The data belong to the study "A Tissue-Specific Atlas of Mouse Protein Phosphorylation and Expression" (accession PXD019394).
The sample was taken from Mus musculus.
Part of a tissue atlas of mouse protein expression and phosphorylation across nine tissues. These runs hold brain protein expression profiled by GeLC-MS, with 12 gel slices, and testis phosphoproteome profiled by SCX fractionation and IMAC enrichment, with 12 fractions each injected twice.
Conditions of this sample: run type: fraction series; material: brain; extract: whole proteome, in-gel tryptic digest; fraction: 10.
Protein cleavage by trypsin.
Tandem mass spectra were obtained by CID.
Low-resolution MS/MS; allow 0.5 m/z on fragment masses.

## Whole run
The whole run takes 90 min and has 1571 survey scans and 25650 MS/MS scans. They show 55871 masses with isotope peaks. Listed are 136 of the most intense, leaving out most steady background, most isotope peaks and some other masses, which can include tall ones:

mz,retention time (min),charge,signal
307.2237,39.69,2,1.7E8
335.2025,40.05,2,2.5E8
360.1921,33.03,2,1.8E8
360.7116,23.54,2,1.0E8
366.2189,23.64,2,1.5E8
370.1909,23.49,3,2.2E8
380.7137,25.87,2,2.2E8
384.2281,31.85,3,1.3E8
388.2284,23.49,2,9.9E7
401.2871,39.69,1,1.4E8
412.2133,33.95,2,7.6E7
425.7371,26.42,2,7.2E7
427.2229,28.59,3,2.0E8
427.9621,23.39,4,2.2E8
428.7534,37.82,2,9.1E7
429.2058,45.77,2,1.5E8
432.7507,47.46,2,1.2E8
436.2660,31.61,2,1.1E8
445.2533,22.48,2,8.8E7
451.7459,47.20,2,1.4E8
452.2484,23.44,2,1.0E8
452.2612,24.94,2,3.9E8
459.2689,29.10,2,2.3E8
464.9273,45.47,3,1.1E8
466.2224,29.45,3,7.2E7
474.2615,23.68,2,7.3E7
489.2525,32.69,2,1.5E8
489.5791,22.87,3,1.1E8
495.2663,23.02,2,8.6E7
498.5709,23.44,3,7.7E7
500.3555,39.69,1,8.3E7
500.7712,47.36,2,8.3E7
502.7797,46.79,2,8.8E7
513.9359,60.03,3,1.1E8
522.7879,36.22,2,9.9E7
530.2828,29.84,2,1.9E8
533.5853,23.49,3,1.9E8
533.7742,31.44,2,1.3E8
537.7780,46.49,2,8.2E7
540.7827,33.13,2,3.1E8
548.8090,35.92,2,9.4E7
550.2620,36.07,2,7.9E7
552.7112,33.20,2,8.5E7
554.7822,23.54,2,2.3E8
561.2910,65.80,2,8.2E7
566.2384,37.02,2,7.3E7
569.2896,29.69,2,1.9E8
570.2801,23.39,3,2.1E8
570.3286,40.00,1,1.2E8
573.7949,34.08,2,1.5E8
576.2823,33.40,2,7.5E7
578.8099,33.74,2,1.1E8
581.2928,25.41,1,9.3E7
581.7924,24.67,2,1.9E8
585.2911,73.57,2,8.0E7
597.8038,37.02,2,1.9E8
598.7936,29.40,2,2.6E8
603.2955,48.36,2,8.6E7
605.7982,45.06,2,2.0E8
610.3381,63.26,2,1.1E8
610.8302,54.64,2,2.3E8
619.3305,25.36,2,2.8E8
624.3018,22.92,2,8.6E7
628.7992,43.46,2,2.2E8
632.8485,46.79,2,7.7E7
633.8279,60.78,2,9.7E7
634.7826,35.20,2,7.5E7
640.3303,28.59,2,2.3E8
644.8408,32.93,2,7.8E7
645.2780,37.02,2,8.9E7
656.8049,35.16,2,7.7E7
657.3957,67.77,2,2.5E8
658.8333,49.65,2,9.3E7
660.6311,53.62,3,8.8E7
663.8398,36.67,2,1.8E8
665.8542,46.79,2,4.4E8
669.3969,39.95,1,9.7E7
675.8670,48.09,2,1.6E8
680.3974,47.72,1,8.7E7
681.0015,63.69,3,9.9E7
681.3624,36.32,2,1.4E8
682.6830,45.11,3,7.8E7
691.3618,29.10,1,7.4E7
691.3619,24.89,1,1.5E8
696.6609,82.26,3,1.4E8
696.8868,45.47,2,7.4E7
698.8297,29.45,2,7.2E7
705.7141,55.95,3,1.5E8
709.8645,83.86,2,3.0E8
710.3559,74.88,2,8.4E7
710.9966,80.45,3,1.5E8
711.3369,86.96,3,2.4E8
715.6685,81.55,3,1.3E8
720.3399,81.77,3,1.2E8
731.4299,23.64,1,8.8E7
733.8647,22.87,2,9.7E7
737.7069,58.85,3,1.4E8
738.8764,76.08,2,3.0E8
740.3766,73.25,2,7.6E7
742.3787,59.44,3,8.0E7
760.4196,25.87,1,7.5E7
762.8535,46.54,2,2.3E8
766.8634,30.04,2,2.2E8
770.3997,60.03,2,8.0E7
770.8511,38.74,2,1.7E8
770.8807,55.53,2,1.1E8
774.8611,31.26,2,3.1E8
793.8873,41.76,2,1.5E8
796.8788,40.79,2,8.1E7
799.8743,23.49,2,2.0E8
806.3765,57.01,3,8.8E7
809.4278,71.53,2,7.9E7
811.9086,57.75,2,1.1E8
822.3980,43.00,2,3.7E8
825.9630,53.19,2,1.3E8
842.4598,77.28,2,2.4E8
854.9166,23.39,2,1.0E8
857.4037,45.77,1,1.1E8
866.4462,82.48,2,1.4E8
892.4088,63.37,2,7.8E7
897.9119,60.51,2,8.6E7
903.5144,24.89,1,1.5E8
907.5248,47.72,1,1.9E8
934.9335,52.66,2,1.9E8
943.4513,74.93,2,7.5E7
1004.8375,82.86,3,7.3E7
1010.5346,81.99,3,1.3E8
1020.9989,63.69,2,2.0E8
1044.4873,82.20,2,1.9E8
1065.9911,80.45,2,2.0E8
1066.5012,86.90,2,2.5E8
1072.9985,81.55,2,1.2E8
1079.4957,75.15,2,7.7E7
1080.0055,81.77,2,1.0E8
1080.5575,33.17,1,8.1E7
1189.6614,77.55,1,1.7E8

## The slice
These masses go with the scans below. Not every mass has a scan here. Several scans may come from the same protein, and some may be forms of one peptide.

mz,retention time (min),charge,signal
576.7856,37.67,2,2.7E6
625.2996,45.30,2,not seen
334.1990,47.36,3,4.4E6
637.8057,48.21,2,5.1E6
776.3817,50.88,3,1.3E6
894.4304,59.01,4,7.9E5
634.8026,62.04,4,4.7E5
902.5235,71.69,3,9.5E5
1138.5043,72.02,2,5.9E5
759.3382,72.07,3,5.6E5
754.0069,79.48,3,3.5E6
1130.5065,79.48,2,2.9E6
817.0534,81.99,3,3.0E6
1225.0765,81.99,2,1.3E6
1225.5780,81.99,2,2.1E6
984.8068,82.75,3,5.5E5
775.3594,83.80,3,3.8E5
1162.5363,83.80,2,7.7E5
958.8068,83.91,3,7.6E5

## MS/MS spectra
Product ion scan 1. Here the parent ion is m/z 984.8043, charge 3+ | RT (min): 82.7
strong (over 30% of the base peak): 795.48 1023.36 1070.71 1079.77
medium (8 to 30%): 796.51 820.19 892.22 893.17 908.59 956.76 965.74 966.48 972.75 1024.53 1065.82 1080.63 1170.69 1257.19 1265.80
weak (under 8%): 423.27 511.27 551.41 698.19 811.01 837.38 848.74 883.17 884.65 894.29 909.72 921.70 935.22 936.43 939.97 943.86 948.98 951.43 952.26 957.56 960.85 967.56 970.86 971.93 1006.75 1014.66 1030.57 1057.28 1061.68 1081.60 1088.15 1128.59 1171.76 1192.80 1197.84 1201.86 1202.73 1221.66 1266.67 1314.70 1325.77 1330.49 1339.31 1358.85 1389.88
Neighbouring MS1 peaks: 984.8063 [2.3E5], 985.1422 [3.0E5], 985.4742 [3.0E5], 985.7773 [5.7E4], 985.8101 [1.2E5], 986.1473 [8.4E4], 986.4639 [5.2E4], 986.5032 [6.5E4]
Peptide: FHLLPGTAVEEAEEDGSFDLPFQFTR
Estimated probability: 0.99
Also possible: n/a
From: Cdc42 effector protein 2 (Cdc42ep2, Q8JZX9)
Peak identities: 423.27 [y3 +FTR], 551.41 [y4 +Q], 795.48 [y6 +PF], 908.59 [y7 +L], 1170.69 [y9 +FD], 1314.70 [y11 +GS], 1221.66 [y22^2], 511.27 [b4], 1065.82 [b10], 820.19 [b15^2], 892.22 [b17^2 +GS], 965.74 [b18^2 +F], 1079.77 [b20^2 +DL], 1201.86 [b22^2 +PF], 1339.31 [b24^2 +QF], 1389.88 [b25^2 +T], 956.76 [b18-H2O^2], 1070.71 [b20-H2O^2], 1023.36 [b19^2 or y8], 1265.80 [b12 or b23^2], 796.51 [y6 iso1], 909.72 [y7 iso1], 1171.76 [y9 iso1]

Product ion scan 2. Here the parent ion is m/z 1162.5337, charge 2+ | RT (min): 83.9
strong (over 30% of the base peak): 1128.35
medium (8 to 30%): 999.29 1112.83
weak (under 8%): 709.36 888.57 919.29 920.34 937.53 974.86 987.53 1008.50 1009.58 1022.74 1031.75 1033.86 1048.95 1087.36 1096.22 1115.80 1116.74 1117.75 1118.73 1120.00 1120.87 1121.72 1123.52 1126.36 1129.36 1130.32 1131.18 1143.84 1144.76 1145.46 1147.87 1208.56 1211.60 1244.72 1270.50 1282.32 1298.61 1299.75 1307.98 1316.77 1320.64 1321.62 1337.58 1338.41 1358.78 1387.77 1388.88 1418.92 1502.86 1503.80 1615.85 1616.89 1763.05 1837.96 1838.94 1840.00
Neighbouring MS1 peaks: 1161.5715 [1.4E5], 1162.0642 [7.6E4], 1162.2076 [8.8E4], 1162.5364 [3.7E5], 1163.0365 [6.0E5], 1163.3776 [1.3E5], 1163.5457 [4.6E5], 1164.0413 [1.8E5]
Peptide: DLVPHYYVESIADLM[Oxidation]EGLED
Estimated probability: 0.99
Also possible: n/a
From: Chronophin (Pdxp, P60487)
Peak identities: 709.36 [y6], 937.53 [y8 +DL], 1008.50 [y9 +A], 999.29 [y17^2], 1116.74 [b9], 1316.77 [b11 +SI], 1387.77 [b12 +A], 1502.86 [b13 +D], 1615.85 [b14 +L], 1031.75 [b18^2], 1298.61 [b11-H2O], 1009.58 [y9 iso1], 1117.75 [b9 iso1], 1388.88 [b12 iso1], 1503.80 [b13 iso1], 1616.89 [b14 iso1]

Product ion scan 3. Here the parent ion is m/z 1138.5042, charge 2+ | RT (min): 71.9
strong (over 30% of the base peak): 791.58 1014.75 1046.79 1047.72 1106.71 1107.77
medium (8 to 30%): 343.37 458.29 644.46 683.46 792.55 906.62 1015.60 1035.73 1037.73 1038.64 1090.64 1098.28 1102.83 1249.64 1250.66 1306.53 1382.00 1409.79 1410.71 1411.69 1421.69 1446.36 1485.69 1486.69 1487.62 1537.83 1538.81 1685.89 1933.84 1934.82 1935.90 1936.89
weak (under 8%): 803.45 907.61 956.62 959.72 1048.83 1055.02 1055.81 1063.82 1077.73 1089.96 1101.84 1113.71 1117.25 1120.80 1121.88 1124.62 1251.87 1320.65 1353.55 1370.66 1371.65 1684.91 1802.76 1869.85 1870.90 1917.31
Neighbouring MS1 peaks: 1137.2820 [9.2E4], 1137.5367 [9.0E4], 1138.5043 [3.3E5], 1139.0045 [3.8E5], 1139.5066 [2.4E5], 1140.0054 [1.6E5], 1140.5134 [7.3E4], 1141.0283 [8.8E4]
Peptide: PSPYM[Oxidation]FQC[Carbamidomethyl]ITEDFSVDPAR
Estimated probability: 0.99
Also possible: n/a
From: Chronophin (Pdxp, P60487)
Peak identities: 343.37 [y3 +PAR], 458.29 [y4 +D], 644.46 [y6 +SV], 791.58 [y7 +F], 906.62 [y8 +D], 1035.73 [y9 +E], 1249.64 [y11 +IT], 1409.79 [y12 +C[Carbamidomethyl]], 1537.83 [y13 +Q], 1684.91 [y14 +F], 1046.79 [y17^2 +PYM[Oxidation]], 1370.66 [b11], 1485.69 [b12 +D], 1933.84 [b16], 1037.73 [y17-H2O^2], 1353.55 [b11-NH3], 792.55 [y7 iso1], 907.61 [y8 iso1], 1410.71 [y12 iso1], 1486.69 [b12 iso1], 1538.81 [y13 iso1], 1934.82 [b16 iso1]

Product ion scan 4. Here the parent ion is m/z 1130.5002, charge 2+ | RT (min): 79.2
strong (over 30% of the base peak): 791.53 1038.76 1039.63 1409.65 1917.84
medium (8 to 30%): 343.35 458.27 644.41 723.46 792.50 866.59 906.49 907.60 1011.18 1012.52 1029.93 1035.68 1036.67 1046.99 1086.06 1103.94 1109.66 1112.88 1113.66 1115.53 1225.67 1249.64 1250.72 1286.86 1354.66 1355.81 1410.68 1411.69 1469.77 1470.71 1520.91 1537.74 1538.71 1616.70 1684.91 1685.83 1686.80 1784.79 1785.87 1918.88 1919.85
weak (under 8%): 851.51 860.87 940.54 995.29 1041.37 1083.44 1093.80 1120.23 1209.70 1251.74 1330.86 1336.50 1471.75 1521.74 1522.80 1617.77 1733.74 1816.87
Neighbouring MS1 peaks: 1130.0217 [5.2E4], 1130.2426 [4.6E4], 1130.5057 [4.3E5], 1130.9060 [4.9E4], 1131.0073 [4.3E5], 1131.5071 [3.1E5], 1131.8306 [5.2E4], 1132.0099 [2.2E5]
Relative to scan 3, the neutral mass is about 16.01 Da lighter. Recurring here: that scan's y6, y7, y8, y9, y11, y12, y13 and y14. Moved by the same mass, divided by the ion's charge: scan 3's b11 to 1354.66, b12 to 1469.77, b16 to 1917.84, y17^2 to 1038.76.
Peptide: PSPYMFQC[Carbamidomethyl]ITEDFSVDPAR
Estimated probability: 0.99
Also possible: n/a
From: Chronophin (Pdxp, P60487)
Peak identities: 343.35 [y3 +PAR], 458.27 [y4 +D], 644.41 [y6 +SV], 791.53 [y7 +F], 906.49 [y8 +D], 1035.68 [y9 +E], 1249.64 [y11 +IT], 1409.65 [y12 +C[Carbamidomethyl]], 1537.74 [y13 +Q], 1684.91 [y14 +F], 1038.76 [y17^2 +PYM], 723.46 [b6], 851.51 [b7 +Q], 1225.67 [b10 +C[Carbamidomethyl]IT], 1354.66 [b11 +E], 1469.77 [b12 +D], 1616.70 [b13 +F], 1917.84 [b16 +SVD], 1336.50 [b11-H2O], 1685.83 [b14-H2O], 1784.79 [b15-H2O], 792.50 [y7 iso1], 907.60 [y8 iso1], 1036.67 [y9 iso1], 1250.72 [y11 iso1], 1410.68 [y12 iso1], 1470.71 [b12 iso1], 1538.71 [y13 iso1], 1617.77 [b13 iso1], 1918.88 [b16 iso1]

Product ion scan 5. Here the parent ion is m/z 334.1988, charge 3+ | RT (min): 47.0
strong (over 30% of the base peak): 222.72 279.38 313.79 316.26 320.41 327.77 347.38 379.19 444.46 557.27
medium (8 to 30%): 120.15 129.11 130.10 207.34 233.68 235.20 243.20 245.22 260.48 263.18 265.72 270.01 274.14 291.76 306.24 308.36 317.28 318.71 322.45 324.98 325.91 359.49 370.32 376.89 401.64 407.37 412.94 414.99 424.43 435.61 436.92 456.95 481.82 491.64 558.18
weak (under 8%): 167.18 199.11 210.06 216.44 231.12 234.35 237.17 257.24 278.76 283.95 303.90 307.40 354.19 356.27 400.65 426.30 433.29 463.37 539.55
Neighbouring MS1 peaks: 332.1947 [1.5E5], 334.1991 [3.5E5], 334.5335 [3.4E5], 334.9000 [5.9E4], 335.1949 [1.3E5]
Peptide: KLEWPLSK
Estimated probability: 0.60
Also possible: n/a
Peak identities: 234.35 [y2 +SK], 347.38 [y3 +L], 444.46 [y4 +P], 222.72 [y4^2], 436.92 [y7^2 +LEW], 557.27 [b4], 279.38 [b4^2], 327.77 [b5^2 +P], 558.18 [b4 iso1]

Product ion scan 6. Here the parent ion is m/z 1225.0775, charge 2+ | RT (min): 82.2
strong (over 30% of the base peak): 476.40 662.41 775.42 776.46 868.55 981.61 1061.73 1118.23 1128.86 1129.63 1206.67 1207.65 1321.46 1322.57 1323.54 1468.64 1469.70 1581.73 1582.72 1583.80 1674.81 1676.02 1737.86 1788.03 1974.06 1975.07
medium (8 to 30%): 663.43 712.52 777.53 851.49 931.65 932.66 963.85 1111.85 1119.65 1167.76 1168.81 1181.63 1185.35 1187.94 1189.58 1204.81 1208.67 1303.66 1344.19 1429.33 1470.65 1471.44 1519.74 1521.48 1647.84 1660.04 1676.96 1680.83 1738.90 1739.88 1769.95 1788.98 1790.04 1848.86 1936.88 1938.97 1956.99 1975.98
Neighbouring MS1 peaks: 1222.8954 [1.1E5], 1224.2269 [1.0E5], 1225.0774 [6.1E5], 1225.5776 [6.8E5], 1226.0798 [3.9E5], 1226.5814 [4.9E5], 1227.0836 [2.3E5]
Peptide: DVLGQAQGVLFDC[Carbamidomethyl]DGVLWN[Deamidated]GER
Estimated probability: 0.90
Also possible: n/a
From: Chronophin (Pdxp, P60487)
Peak identities: 476.40 [y4], 662.41 [y5 +W], 775.42 [y6 +L], 931.65 [y8 +GV], 1206.67 [y10 +C[Carbamidomethyl]D], 1321.46 [y11 +D], 1468.64 [y12 +F], 1581.73 [y13 +L], 1680.83 [y14 +V], 1737.86 [y15 +G], 1936.88 [y17 +AQ], 1061.73 [y19^2 +GQ], 1118.23 [y20^2 +L], 1167.76 [y21^2 +V], 712.52 [b7], 868.55 [b9 +GV], 981.61 [b10 +L], 1128.86 [b11 +F], 1674.81 [b16], 1788.03 [b17 +L], 1974.06 [b18 +W], 1189.58 [y10-NH3], 1303.66 [y11-H2O], 1848.86 [y16-NH3], 851.49 [b9-NH3], 1769.95 [b17-H2O], 1956.99 [b18-NH3], 663.43 [y5 iso1], 776.46 [y6 iso1], 932.66 [y8 iso1], 1322.57 [y11 iso1], 1469.70 [y12 iso1], 1582.72 [y13 iso1], 1738.90 [y15 iso1], 1788.98 [b17 iso1], 1975.07 [b18 iso1]

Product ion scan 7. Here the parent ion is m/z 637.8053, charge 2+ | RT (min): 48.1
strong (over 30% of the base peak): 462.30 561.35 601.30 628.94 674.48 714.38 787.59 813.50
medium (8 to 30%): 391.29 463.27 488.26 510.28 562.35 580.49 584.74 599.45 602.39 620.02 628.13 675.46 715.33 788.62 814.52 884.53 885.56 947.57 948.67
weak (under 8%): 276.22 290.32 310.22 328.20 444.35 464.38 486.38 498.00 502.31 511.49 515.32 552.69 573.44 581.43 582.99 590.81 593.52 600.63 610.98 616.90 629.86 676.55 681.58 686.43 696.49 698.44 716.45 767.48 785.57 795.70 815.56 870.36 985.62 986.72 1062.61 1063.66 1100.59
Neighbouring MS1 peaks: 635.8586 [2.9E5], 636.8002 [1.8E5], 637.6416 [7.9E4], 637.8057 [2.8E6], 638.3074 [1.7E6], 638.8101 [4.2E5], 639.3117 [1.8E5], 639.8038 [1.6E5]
Peptide: DPDC[Carbamidomethyl]LLVATDR
Estimated probability: 0.99
Also possible: n/a
From: Chronophin (Pdxp, P60487)
Peak identities: 290.32 [y2 +DR], 391.29 [y3 +T], 462.30 [y4 +A], 561.35 [y5 +V], 674.48 [y6 +L], 787.59 [y7 +L], 947.57 [y8 +C[Carbamidomethyl]], 1062.61 [y9 +D], 580.49 [y10^2 +P], 328.20 [b3 +DPD], 488.26 [b4 +C[Carbamidomethyl]], 601.30 [b5 +L], 714.38 [b6 +L], 813.50 [b7 +V], 884.53 [b8 +A], 985.62 [b9 +T], 1100.59 [b10 +D], 444.35 [y4-H2O], 310.22 [b3-H2O], 696.49 [b6-H2O], 686.43 [a6], 628.94 [parent-H2O^2], 463.27 [y4 iso1], 562.35 [y5 iso1], 675.46 [y6 iso1], 715.33 [b6 iso1], 788.62 [y7 iso1], 814.52 [b7 iso1], 885.56 [b8 iso1], 948.67 [y8 iso1], 986.72 [b9 iso1], 1063.66 [y9 iso1]

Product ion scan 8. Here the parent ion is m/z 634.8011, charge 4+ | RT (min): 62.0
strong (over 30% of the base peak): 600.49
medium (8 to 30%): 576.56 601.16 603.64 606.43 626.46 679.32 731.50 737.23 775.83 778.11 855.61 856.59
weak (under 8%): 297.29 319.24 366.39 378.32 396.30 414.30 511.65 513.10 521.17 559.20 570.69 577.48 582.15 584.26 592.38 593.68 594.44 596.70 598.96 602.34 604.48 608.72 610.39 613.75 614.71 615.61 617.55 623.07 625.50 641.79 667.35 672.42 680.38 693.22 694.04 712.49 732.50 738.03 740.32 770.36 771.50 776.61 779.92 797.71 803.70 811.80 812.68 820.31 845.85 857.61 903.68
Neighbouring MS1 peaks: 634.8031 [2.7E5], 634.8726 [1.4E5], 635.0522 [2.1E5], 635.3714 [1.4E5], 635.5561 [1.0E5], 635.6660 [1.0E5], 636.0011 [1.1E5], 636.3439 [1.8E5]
Peptide: DPDC[Propionamide]LLVATDRDPWHPLSDGSR
Estimated probability: 0.80
Also possible: n/a
From: Chronophin (Pdxp, P60487), if the peptide is right
Peak identities: 319.24 [y3 +GSR], 521.17 [y5 +SD], 731.50 [y7 +PL], 576.56 [y10^2 +PWH], 855.61 [y15^2], 603.64 [y16^3 +V], 679.32 [y18^3 +LL], 737.23 [y19^3 +C[Propionamide]], 732.50 [y7 iso1]

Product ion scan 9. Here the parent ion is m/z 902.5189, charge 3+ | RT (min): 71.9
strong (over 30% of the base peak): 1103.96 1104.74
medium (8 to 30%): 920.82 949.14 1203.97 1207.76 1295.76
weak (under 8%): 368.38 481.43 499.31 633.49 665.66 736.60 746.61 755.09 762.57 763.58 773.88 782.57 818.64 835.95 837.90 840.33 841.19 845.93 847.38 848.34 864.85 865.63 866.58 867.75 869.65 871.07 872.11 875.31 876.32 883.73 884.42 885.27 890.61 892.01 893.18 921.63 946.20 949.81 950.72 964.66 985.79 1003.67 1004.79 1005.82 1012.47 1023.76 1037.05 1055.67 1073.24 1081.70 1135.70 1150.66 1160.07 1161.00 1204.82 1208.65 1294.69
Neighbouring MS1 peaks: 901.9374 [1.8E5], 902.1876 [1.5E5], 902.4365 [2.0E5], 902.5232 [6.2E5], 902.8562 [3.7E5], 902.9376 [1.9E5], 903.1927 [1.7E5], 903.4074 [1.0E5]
Peptide: NAISLPVIGGPQ[Deamidated]ALTLPTAQAPPKPPR
Estimated probability: 0.30
Also possible: n/a
From: Cdc42 effector protein 2 (Cdc42ep2, Q8JZX9), if the peptide is right
Peak identities: 762.57 [y7], 890.61 [y8 +Q], 920.82 [y18^2], 949.14 [y19^2 +G], 1055.67 [y21^2 +VI], 1103.96 [y22^2 +P], 1203.97 [y24^2 +SL], 1295.76 [y26^2 +AI], 499.31 [b5], 865.63 [b9]

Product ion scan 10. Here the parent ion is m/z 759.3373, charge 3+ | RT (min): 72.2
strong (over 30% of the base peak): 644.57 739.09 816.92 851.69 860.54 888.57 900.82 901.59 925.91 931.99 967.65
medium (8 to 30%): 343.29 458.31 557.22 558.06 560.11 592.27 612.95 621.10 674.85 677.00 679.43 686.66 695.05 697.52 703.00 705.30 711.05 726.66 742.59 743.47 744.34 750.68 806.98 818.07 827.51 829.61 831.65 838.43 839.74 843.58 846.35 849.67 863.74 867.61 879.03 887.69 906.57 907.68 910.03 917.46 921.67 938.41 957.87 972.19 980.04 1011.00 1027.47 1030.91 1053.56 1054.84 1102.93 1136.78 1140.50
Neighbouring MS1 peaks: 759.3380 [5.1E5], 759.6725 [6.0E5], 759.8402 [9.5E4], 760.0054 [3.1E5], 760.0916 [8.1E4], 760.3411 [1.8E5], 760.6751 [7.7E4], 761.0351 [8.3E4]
Same neutral mass as scan 3, at another charge and at about the same time. The peaks in common include scan 3's y3, y4, y6 and y8.
Peptide: PSPYM[Oxidation]FQC[Carbamidomethyl]ITEDFSVDPAR
Estimated probability: 0.99
Also possible: n/a
From: Chronophin (Pdxp, P60487)
Peak identities: 343.29 [y3 +PAR], 458.31 [y4 +D], 557.22 [y5 +V], 644.57 [y6 +S], 906.57 [y8 +DF], 705.30 [y12^2], 592.27 [b5], 1027.47 [b8 +FQC[Carbamidomethyl]], 1140.50 [b9 +I], 816.92 [b13^2], 860.54 [b14^2 +S], 910.03 [b15^2 +V], 967.65 [b16^2 +D], 677.00 [b11-H2O^2]

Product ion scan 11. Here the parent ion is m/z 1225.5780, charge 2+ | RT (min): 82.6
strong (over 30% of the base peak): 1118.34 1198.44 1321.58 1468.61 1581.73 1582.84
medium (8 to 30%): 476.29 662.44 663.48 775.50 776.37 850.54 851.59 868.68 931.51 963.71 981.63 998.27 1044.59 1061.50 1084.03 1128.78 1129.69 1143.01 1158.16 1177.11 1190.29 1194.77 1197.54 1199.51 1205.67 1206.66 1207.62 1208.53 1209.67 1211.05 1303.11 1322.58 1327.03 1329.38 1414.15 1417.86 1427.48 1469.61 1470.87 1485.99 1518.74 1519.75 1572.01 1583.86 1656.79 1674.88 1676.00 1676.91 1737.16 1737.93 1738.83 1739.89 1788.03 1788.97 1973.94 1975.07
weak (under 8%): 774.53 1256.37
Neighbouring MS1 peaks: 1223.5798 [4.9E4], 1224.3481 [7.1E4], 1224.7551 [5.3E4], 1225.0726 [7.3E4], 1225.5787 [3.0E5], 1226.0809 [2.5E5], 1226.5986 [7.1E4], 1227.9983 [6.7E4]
Peptide: DVLGQAQGVLFDC[Carbamidomethyl]DGVLWN[Deamidated]GER as its M+1 isotope
Estimated probability: 0.90
Also possible: n/a
From: Chronophin (Pdxp, P60487)
Peak identities: 476.29 [y4], 662.44 [y5 +W], 775.50 [y6 +L], 931.51 [y8 +GV], 1206.66 [y10 +C[Carbamidomethyl]D], 1321.58 [y11 +D], 1468.61 [y12 +F], 1581.73 [y13 +L], 1737.93 [y15 +GV], 1061.50 [y19^2], 1118.34 [y20^2 +L], 868.68 [b9], 981.63 [b10 +L], 1128.78 [b11 +F], 1518.74 [b14 +DC[Carbamidomethyl]D], 1674.88 [b16 +GV], 1788.03 [b17 +L], 1973.94 [b18 +W], 850.54 [b9-H2O], 851.59 [b9-NH3], 963.71 [b10-H2O], 1656.79 [b16-H2O], 663.48 [y5 iso1], 776.37 [y6 iso1], 1322.58 [y11 iso1], 1469.61 [y12 iso1], 1519.75 [b14 iso1], 1582.84 [y13 iso1], 1676.00 [b16 iso1], 1738.83 [y15 iso1], 1788.97 [b17 iso1], 1975.07 [b18 iso1]

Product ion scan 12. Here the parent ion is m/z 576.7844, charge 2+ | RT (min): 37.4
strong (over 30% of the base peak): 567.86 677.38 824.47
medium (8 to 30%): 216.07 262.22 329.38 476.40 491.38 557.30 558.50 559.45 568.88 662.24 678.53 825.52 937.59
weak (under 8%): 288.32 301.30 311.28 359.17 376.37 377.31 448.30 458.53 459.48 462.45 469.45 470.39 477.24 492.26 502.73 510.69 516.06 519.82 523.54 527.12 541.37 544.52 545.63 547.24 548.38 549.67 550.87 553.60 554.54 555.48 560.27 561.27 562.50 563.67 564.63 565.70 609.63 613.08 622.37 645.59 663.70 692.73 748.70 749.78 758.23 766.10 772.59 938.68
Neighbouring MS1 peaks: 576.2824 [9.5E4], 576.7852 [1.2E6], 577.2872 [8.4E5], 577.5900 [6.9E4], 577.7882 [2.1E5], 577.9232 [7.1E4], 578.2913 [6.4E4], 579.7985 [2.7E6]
Peptide: NTLFVSN[Deamidated]NSR
Estimated probability: 0.55
Also possible: NTLFVSNN[Deamidated]SR - 0.40
From: Chronophin (Pdxp, P60487)
Peak identities (top candidate): 262.22 [y2 +SR], 376.37 [y3 +N], 491.38 [y4 +N[Deamidated]], 677.38 [y6 +VS], 824.47 [y7 +F], 937.59 [y8 +L], 216.07 [b2 +NT], 329.38 [b3 +L], 476.40 [b4 +F], 662.24 [b6 +VS], 311.28 [b3-H2O], 557.30 [b5-H2O], 558.50 [b5-NH3], 301.30 [a3], 448.30 [a4], 567.86 [parent-H2O^2], 477.24 [b4 iso1], 492.26 [y4 iso1], 678.53 [y6 iso1], 825.52 [y7 iso1], 938.68 [y8 iso1]

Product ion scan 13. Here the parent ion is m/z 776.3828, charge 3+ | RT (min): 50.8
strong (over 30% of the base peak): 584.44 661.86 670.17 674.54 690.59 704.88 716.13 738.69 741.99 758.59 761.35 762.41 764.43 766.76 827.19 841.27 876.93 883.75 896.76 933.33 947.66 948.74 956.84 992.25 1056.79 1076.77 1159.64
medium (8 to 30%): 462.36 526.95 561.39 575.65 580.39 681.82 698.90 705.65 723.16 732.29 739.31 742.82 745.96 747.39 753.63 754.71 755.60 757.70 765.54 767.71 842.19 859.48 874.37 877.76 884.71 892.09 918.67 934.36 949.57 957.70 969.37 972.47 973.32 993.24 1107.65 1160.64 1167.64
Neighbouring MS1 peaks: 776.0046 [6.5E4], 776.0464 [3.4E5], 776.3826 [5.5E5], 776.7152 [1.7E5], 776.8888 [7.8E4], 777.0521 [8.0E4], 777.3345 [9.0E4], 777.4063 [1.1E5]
Peptide: LTEAC[Carbamidomethyl]AHLRDPDC[Carbamidomethyl]LLVATDR as its M+1 isotope
Estimated probability: 0.99
Also possible: n/a
From: Chronophin (Pdxp, P60487)
Peak identities: 462.36 [y4], 561.39 [y5 +V], 674.54 [y6 +L], 947.66 [y8 +C[Carbamidomethyl]L], 1159.64 [y10 +PD], 580.39 [y10^2], 716.13 [y12^2 +RD], 841.27 [y14^2 +HL], 876.93 [y15^2 +A], 956.84 [y16^2 +C[Carbamidomethyl]], 992.25 [y17^2 +A], 661.86 [y17^3], 1056.79 [y18^2 +E], 704.88 [y18^3], 738.69 [y19^3 +T], 896.76 [b8], 526.95 [b9^2 +R], 1167.64 [b10 +D], 584.44 [b10^2], 690.59 [b12^2 +PD], 827.19 [b14^2 +C[Carbamidomethyl]L], 883.75 [b15^2 +L], 933.33 [b16^2 +V], 1076.77 [b19^2 +ATD], 948.74 [y8 iso1], 1160.64 [y10 iso1]

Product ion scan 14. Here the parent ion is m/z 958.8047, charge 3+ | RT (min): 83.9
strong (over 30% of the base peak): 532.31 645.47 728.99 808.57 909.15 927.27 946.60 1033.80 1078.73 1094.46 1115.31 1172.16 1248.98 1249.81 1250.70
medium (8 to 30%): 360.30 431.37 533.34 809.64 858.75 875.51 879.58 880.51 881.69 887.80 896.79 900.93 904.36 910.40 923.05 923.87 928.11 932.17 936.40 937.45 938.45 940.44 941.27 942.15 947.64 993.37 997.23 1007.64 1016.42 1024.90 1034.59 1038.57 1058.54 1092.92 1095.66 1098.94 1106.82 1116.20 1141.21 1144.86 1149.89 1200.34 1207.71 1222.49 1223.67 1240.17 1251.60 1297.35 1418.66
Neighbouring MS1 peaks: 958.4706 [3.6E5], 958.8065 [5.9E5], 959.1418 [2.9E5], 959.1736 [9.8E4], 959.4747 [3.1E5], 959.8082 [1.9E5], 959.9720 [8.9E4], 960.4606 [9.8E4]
Peptide: C[Carbamidomethyl]GM[Oxidation]TTVLTLTGVSSLEEAQAYLTAGQR as its M+1 isotope
Estimated probability: 0.98
Also possible: n/a
From: Chronophin (Pdxp, P60487)
Peak identities: 360.30 [y3 +GQR], 431.37 [y4 +A], 532.31 [y5 +T], 645.47 [y6 +L], 808.57 [y7 +Y], 879.58 [y8 +A], 1007.64 [y9 +Q], 1078.73 [y10 +A], 1207.71 [y11 +E], 941.27 [y18^2], 1094.46 [b10], 1033.80 [b20^2], 1115.31 [b21^2 +Y], 1222.49 [b23^2 +LT], 881.69 [y17-H2O^2], 932.17 [y18-H2O^2], 1248.98 [b24-H2O^2], 533.34 [y5 iso1], 809.64 [y7 iso1], 1095.66 [b10 iso1]

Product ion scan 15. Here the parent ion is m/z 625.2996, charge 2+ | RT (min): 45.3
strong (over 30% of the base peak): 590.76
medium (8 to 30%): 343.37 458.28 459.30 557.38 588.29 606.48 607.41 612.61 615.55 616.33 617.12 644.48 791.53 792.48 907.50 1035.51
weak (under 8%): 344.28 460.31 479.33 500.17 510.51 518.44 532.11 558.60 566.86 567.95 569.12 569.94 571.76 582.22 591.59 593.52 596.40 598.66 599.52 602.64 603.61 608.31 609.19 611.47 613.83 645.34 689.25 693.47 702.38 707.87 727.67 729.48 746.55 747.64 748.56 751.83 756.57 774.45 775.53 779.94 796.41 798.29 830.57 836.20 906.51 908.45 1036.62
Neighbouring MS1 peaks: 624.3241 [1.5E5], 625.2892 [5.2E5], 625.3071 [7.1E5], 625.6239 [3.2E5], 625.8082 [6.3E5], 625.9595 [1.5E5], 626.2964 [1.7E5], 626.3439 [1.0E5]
Against scan 4, this peptide measures about 1010.40 Da lighter. The peaks in common include that scan's y3, y4, y6, y7, y8 and y9. Shifted by that mass: scan 4's b11 to 344.28 (b3 here), b12 to 459.30 (b4 here), b13 to 606.48 (b5 here), b16 to 907.50 (b8 here).
Peptide: ITEDFSVDPAR
Estimated probability: 0.90
Also possible: n/a
From: Chronophin (Pdxp, P60487)
Peak identities: 343.37 [y3 +PAR], 458.28 [y4 +D], 557.38 [y5 +V], 644.48 [y6 +S], 791.53 [y7 +F], 906.51 [y8 +D], 1035.51 [y9 +E], 344.28 [b3 +ITE], 459.30 [b4 +D], 606.48 [b5 +F], 693.47 [b6 +S], 792.48 [b7 +V], 907.50 [b8 +D], 588.29 [b5-H2O], 616.33 [parent-H2O^2], 645.34 [y6 iso1], 908.45 [b8 iso1], 1036.62 [y9 iso1]

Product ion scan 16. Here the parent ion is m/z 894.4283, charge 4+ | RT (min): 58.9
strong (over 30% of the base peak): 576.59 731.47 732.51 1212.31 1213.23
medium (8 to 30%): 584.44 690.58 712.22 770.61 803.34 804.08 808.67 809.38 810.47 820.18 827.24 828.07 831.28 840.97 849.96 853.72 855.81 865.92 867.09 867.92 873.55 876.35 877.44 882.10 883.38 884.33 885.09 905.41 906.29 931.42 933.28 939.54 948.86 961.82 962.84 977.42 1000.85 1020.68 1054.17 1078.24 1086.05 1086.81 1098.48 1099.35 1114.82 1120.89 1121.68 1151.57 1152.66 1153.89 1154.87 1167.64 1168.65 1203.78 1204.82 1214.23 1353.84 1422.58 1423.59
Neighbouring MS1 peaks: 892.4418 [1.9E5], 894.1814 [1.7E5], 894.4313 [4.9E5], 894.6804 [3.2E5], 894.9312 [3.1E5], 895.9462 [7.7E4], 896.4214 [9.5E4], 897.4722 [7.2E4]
Peptide: LTEAC[Carbamidomethyl]AHLRDPDC[Carbamidomethyl]LLVATDR[Deamidated]DPWHPLSDGSR
Estimated probability: 0.85
Also possible: n/a
From: Chronophin (Pdxp, P60487)
Peak identities: 731.47 [y7], 1151.57 [y10 +PWH], 576.59 [y10^2], 855.81 [y15^2], 905.41 [y16^2 +V], 1098.48 [y19^2 +C[Carbamidomethyl]LL], 1204.82 [y21^2 +PD], 1167.64 [b10], 584.44 [b10^2], 690.58 [b12^2 +PD], 883.38 [b15^2 +C[Carbamidomethyl]LL], 933.28 [b16^2 +V], 1212.31 [b21^2], 1422.58 [b24^2 +PWH], 770.61 [b13^2 or b20^3], 732.51 [y7 iso1], 1152.66 [y10 iso1], 1168.65 [b10 iso1]

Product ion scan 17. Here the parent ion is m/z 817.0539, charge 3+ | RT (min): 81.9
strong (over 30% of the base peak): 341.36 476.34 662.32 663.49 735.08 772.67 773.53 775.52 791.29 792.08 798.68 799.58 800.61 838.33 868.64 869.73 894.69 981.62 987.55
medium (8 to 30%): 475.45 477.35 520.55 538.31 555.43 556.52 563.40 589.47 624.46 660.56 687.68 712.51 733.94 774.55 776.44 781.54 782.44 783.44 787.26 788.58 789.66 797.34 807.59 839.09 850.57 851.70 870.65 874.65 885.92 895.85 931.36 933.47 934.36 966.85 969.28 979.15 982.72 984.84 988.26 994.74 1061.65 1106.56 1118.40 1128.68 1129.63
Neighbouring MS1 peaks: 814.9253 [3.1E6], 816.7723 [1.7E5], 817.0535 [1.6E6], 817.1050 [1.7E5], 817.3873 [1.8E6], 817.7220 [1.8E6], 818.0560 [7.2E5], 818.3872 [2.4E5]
The same neutral mass as scan 6, at another charge and at about the same time. Shared peaks include scan 6's b9, b10, b11, y4, y5, y6, y19^2 and y20^2.
Peptide: DVLGQAQGVLFDC[Carbamidomethyl]DGVLWN[Deamidated]GER
Estimated probability: 0.95
Also possible: n/a
From: Chronophin (Pdxp, P60487)
Peak identities: 476.34 [y4], 662.32 [y5 +W], 775.52 [y6 +L], 874.65 [y7 +V], 735.08 [y12^2], 791.29 [y13^2 +L], 933.47 [y16^2 +QGV], 969.28 [y17^2 +A], 1061.65 [y19^2 +GQ], 1118.40 [y20^2 +L], 712.51 [b7], 868.64 [b9 +GV], 981.62 [b10 +L], 1128.68 [b11 +F], 788.58 [b15^2], 838.33 [b16^2 +V], 894.69 [b17^2 +L], 987.55 [b18^2 +W], 850.57 [b9-H2O], 477.35 [y4 iso1], 663.49 [y5 iso1], 776.44 [y6 iso1], 982.72 [b10 iso1], 1129.63 [b11 iso1]

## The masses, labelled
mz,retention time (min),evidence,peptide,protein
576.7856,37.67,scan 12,NTLFVSN[Deamidated]NSR (site uncertain),Pdxp
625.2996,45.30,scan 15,ITEDFSVDPAR,Pdxp
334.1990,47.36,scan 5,KLEWPLSK (uncertain),-
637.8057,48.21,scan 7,DPDC[Carbamidomethyl]LLVATDR,Pdxp
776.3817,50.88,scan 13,LTEAC[Carbamidomethyl]AHLRDPDC[Carbamidomethyl]LLVATDR as its M+1 isotope,Pdxp
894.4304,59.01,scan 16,LTEAC[Carbamidomethyl]AHLRDPDC[Carbamidomethyl]LLVATDR[Deamidated]DPWHPLSDGSR,Pdxp
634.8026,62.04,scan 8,DPDC[Propionamide]LLVATDRDPWHPLSDGSR (uncertain),"Pdxp, if the peptide is right"
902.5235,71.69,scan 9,NAISLPVIGGPQ[Deamidated]ALTLPTAQAPPKPPR (only a guess),"Cdc42ep2, if the peptide is right"
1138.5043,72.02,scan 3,PSPYM[Oxidation]FQC[Carbamidomethyl]ITEDFSVDPAR,Pdxp
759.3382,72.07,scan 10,PSPYM[Oxidation]FQC[Carbamidomethyl]ITEDFSVDPAR,Pdxp
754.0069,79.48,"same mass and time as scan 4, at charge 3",PSPYMFQC[Carbamidomethyl]ITEDFSVDPAR,Pdxp
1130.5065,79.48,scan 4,PSPYMFQC[Carbamidomethyl]ITEDFSVDPAR,Pdxp
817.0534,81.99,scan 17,DVLGQAQGVLFDC[Carbamidomethyl]DGVLWN[Deamidated]GER,Pdxp
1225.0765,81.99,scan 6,DVLGQAQGVLFDC[Carbamidomethyl]DGVLWN[Deamidated]GER,Pdxp
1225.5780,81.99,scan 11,DVLGQAQGVLFDC[Carbamidomethyl]DGVLWN[Deamidated]GER as its M+1 isotope,Pdxp
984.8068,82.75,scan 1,FHLLPGTAVEEAEEDGSFDLPFQFTR,Cdc42ep2
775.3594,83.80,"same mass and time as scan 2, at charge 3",DLVPHYYVESIADLM[Oxidation]EGLED,Pdxp
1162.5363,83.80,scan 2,DLVPHYYVESIADLM[Oxidation]EGLED,Pdxp
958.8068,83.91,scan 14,C[Carbamidomethyl]GM[Oxidation]TTVLTLTGVSSLEEAQAYLTAGQR as its M+1 isotope,Pdxp

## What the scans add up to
- Scans 2, 3, 4, 6, 7, 10, 11, 12, 13, 14, 15, 16 and 17: 9 peptides of Chronophin (Pdxp, P60487). These scans cover residues 14-35, 53-62, 155-185, 210-228 and 246-292 of its 292 residues. Scan 8 may belong here too.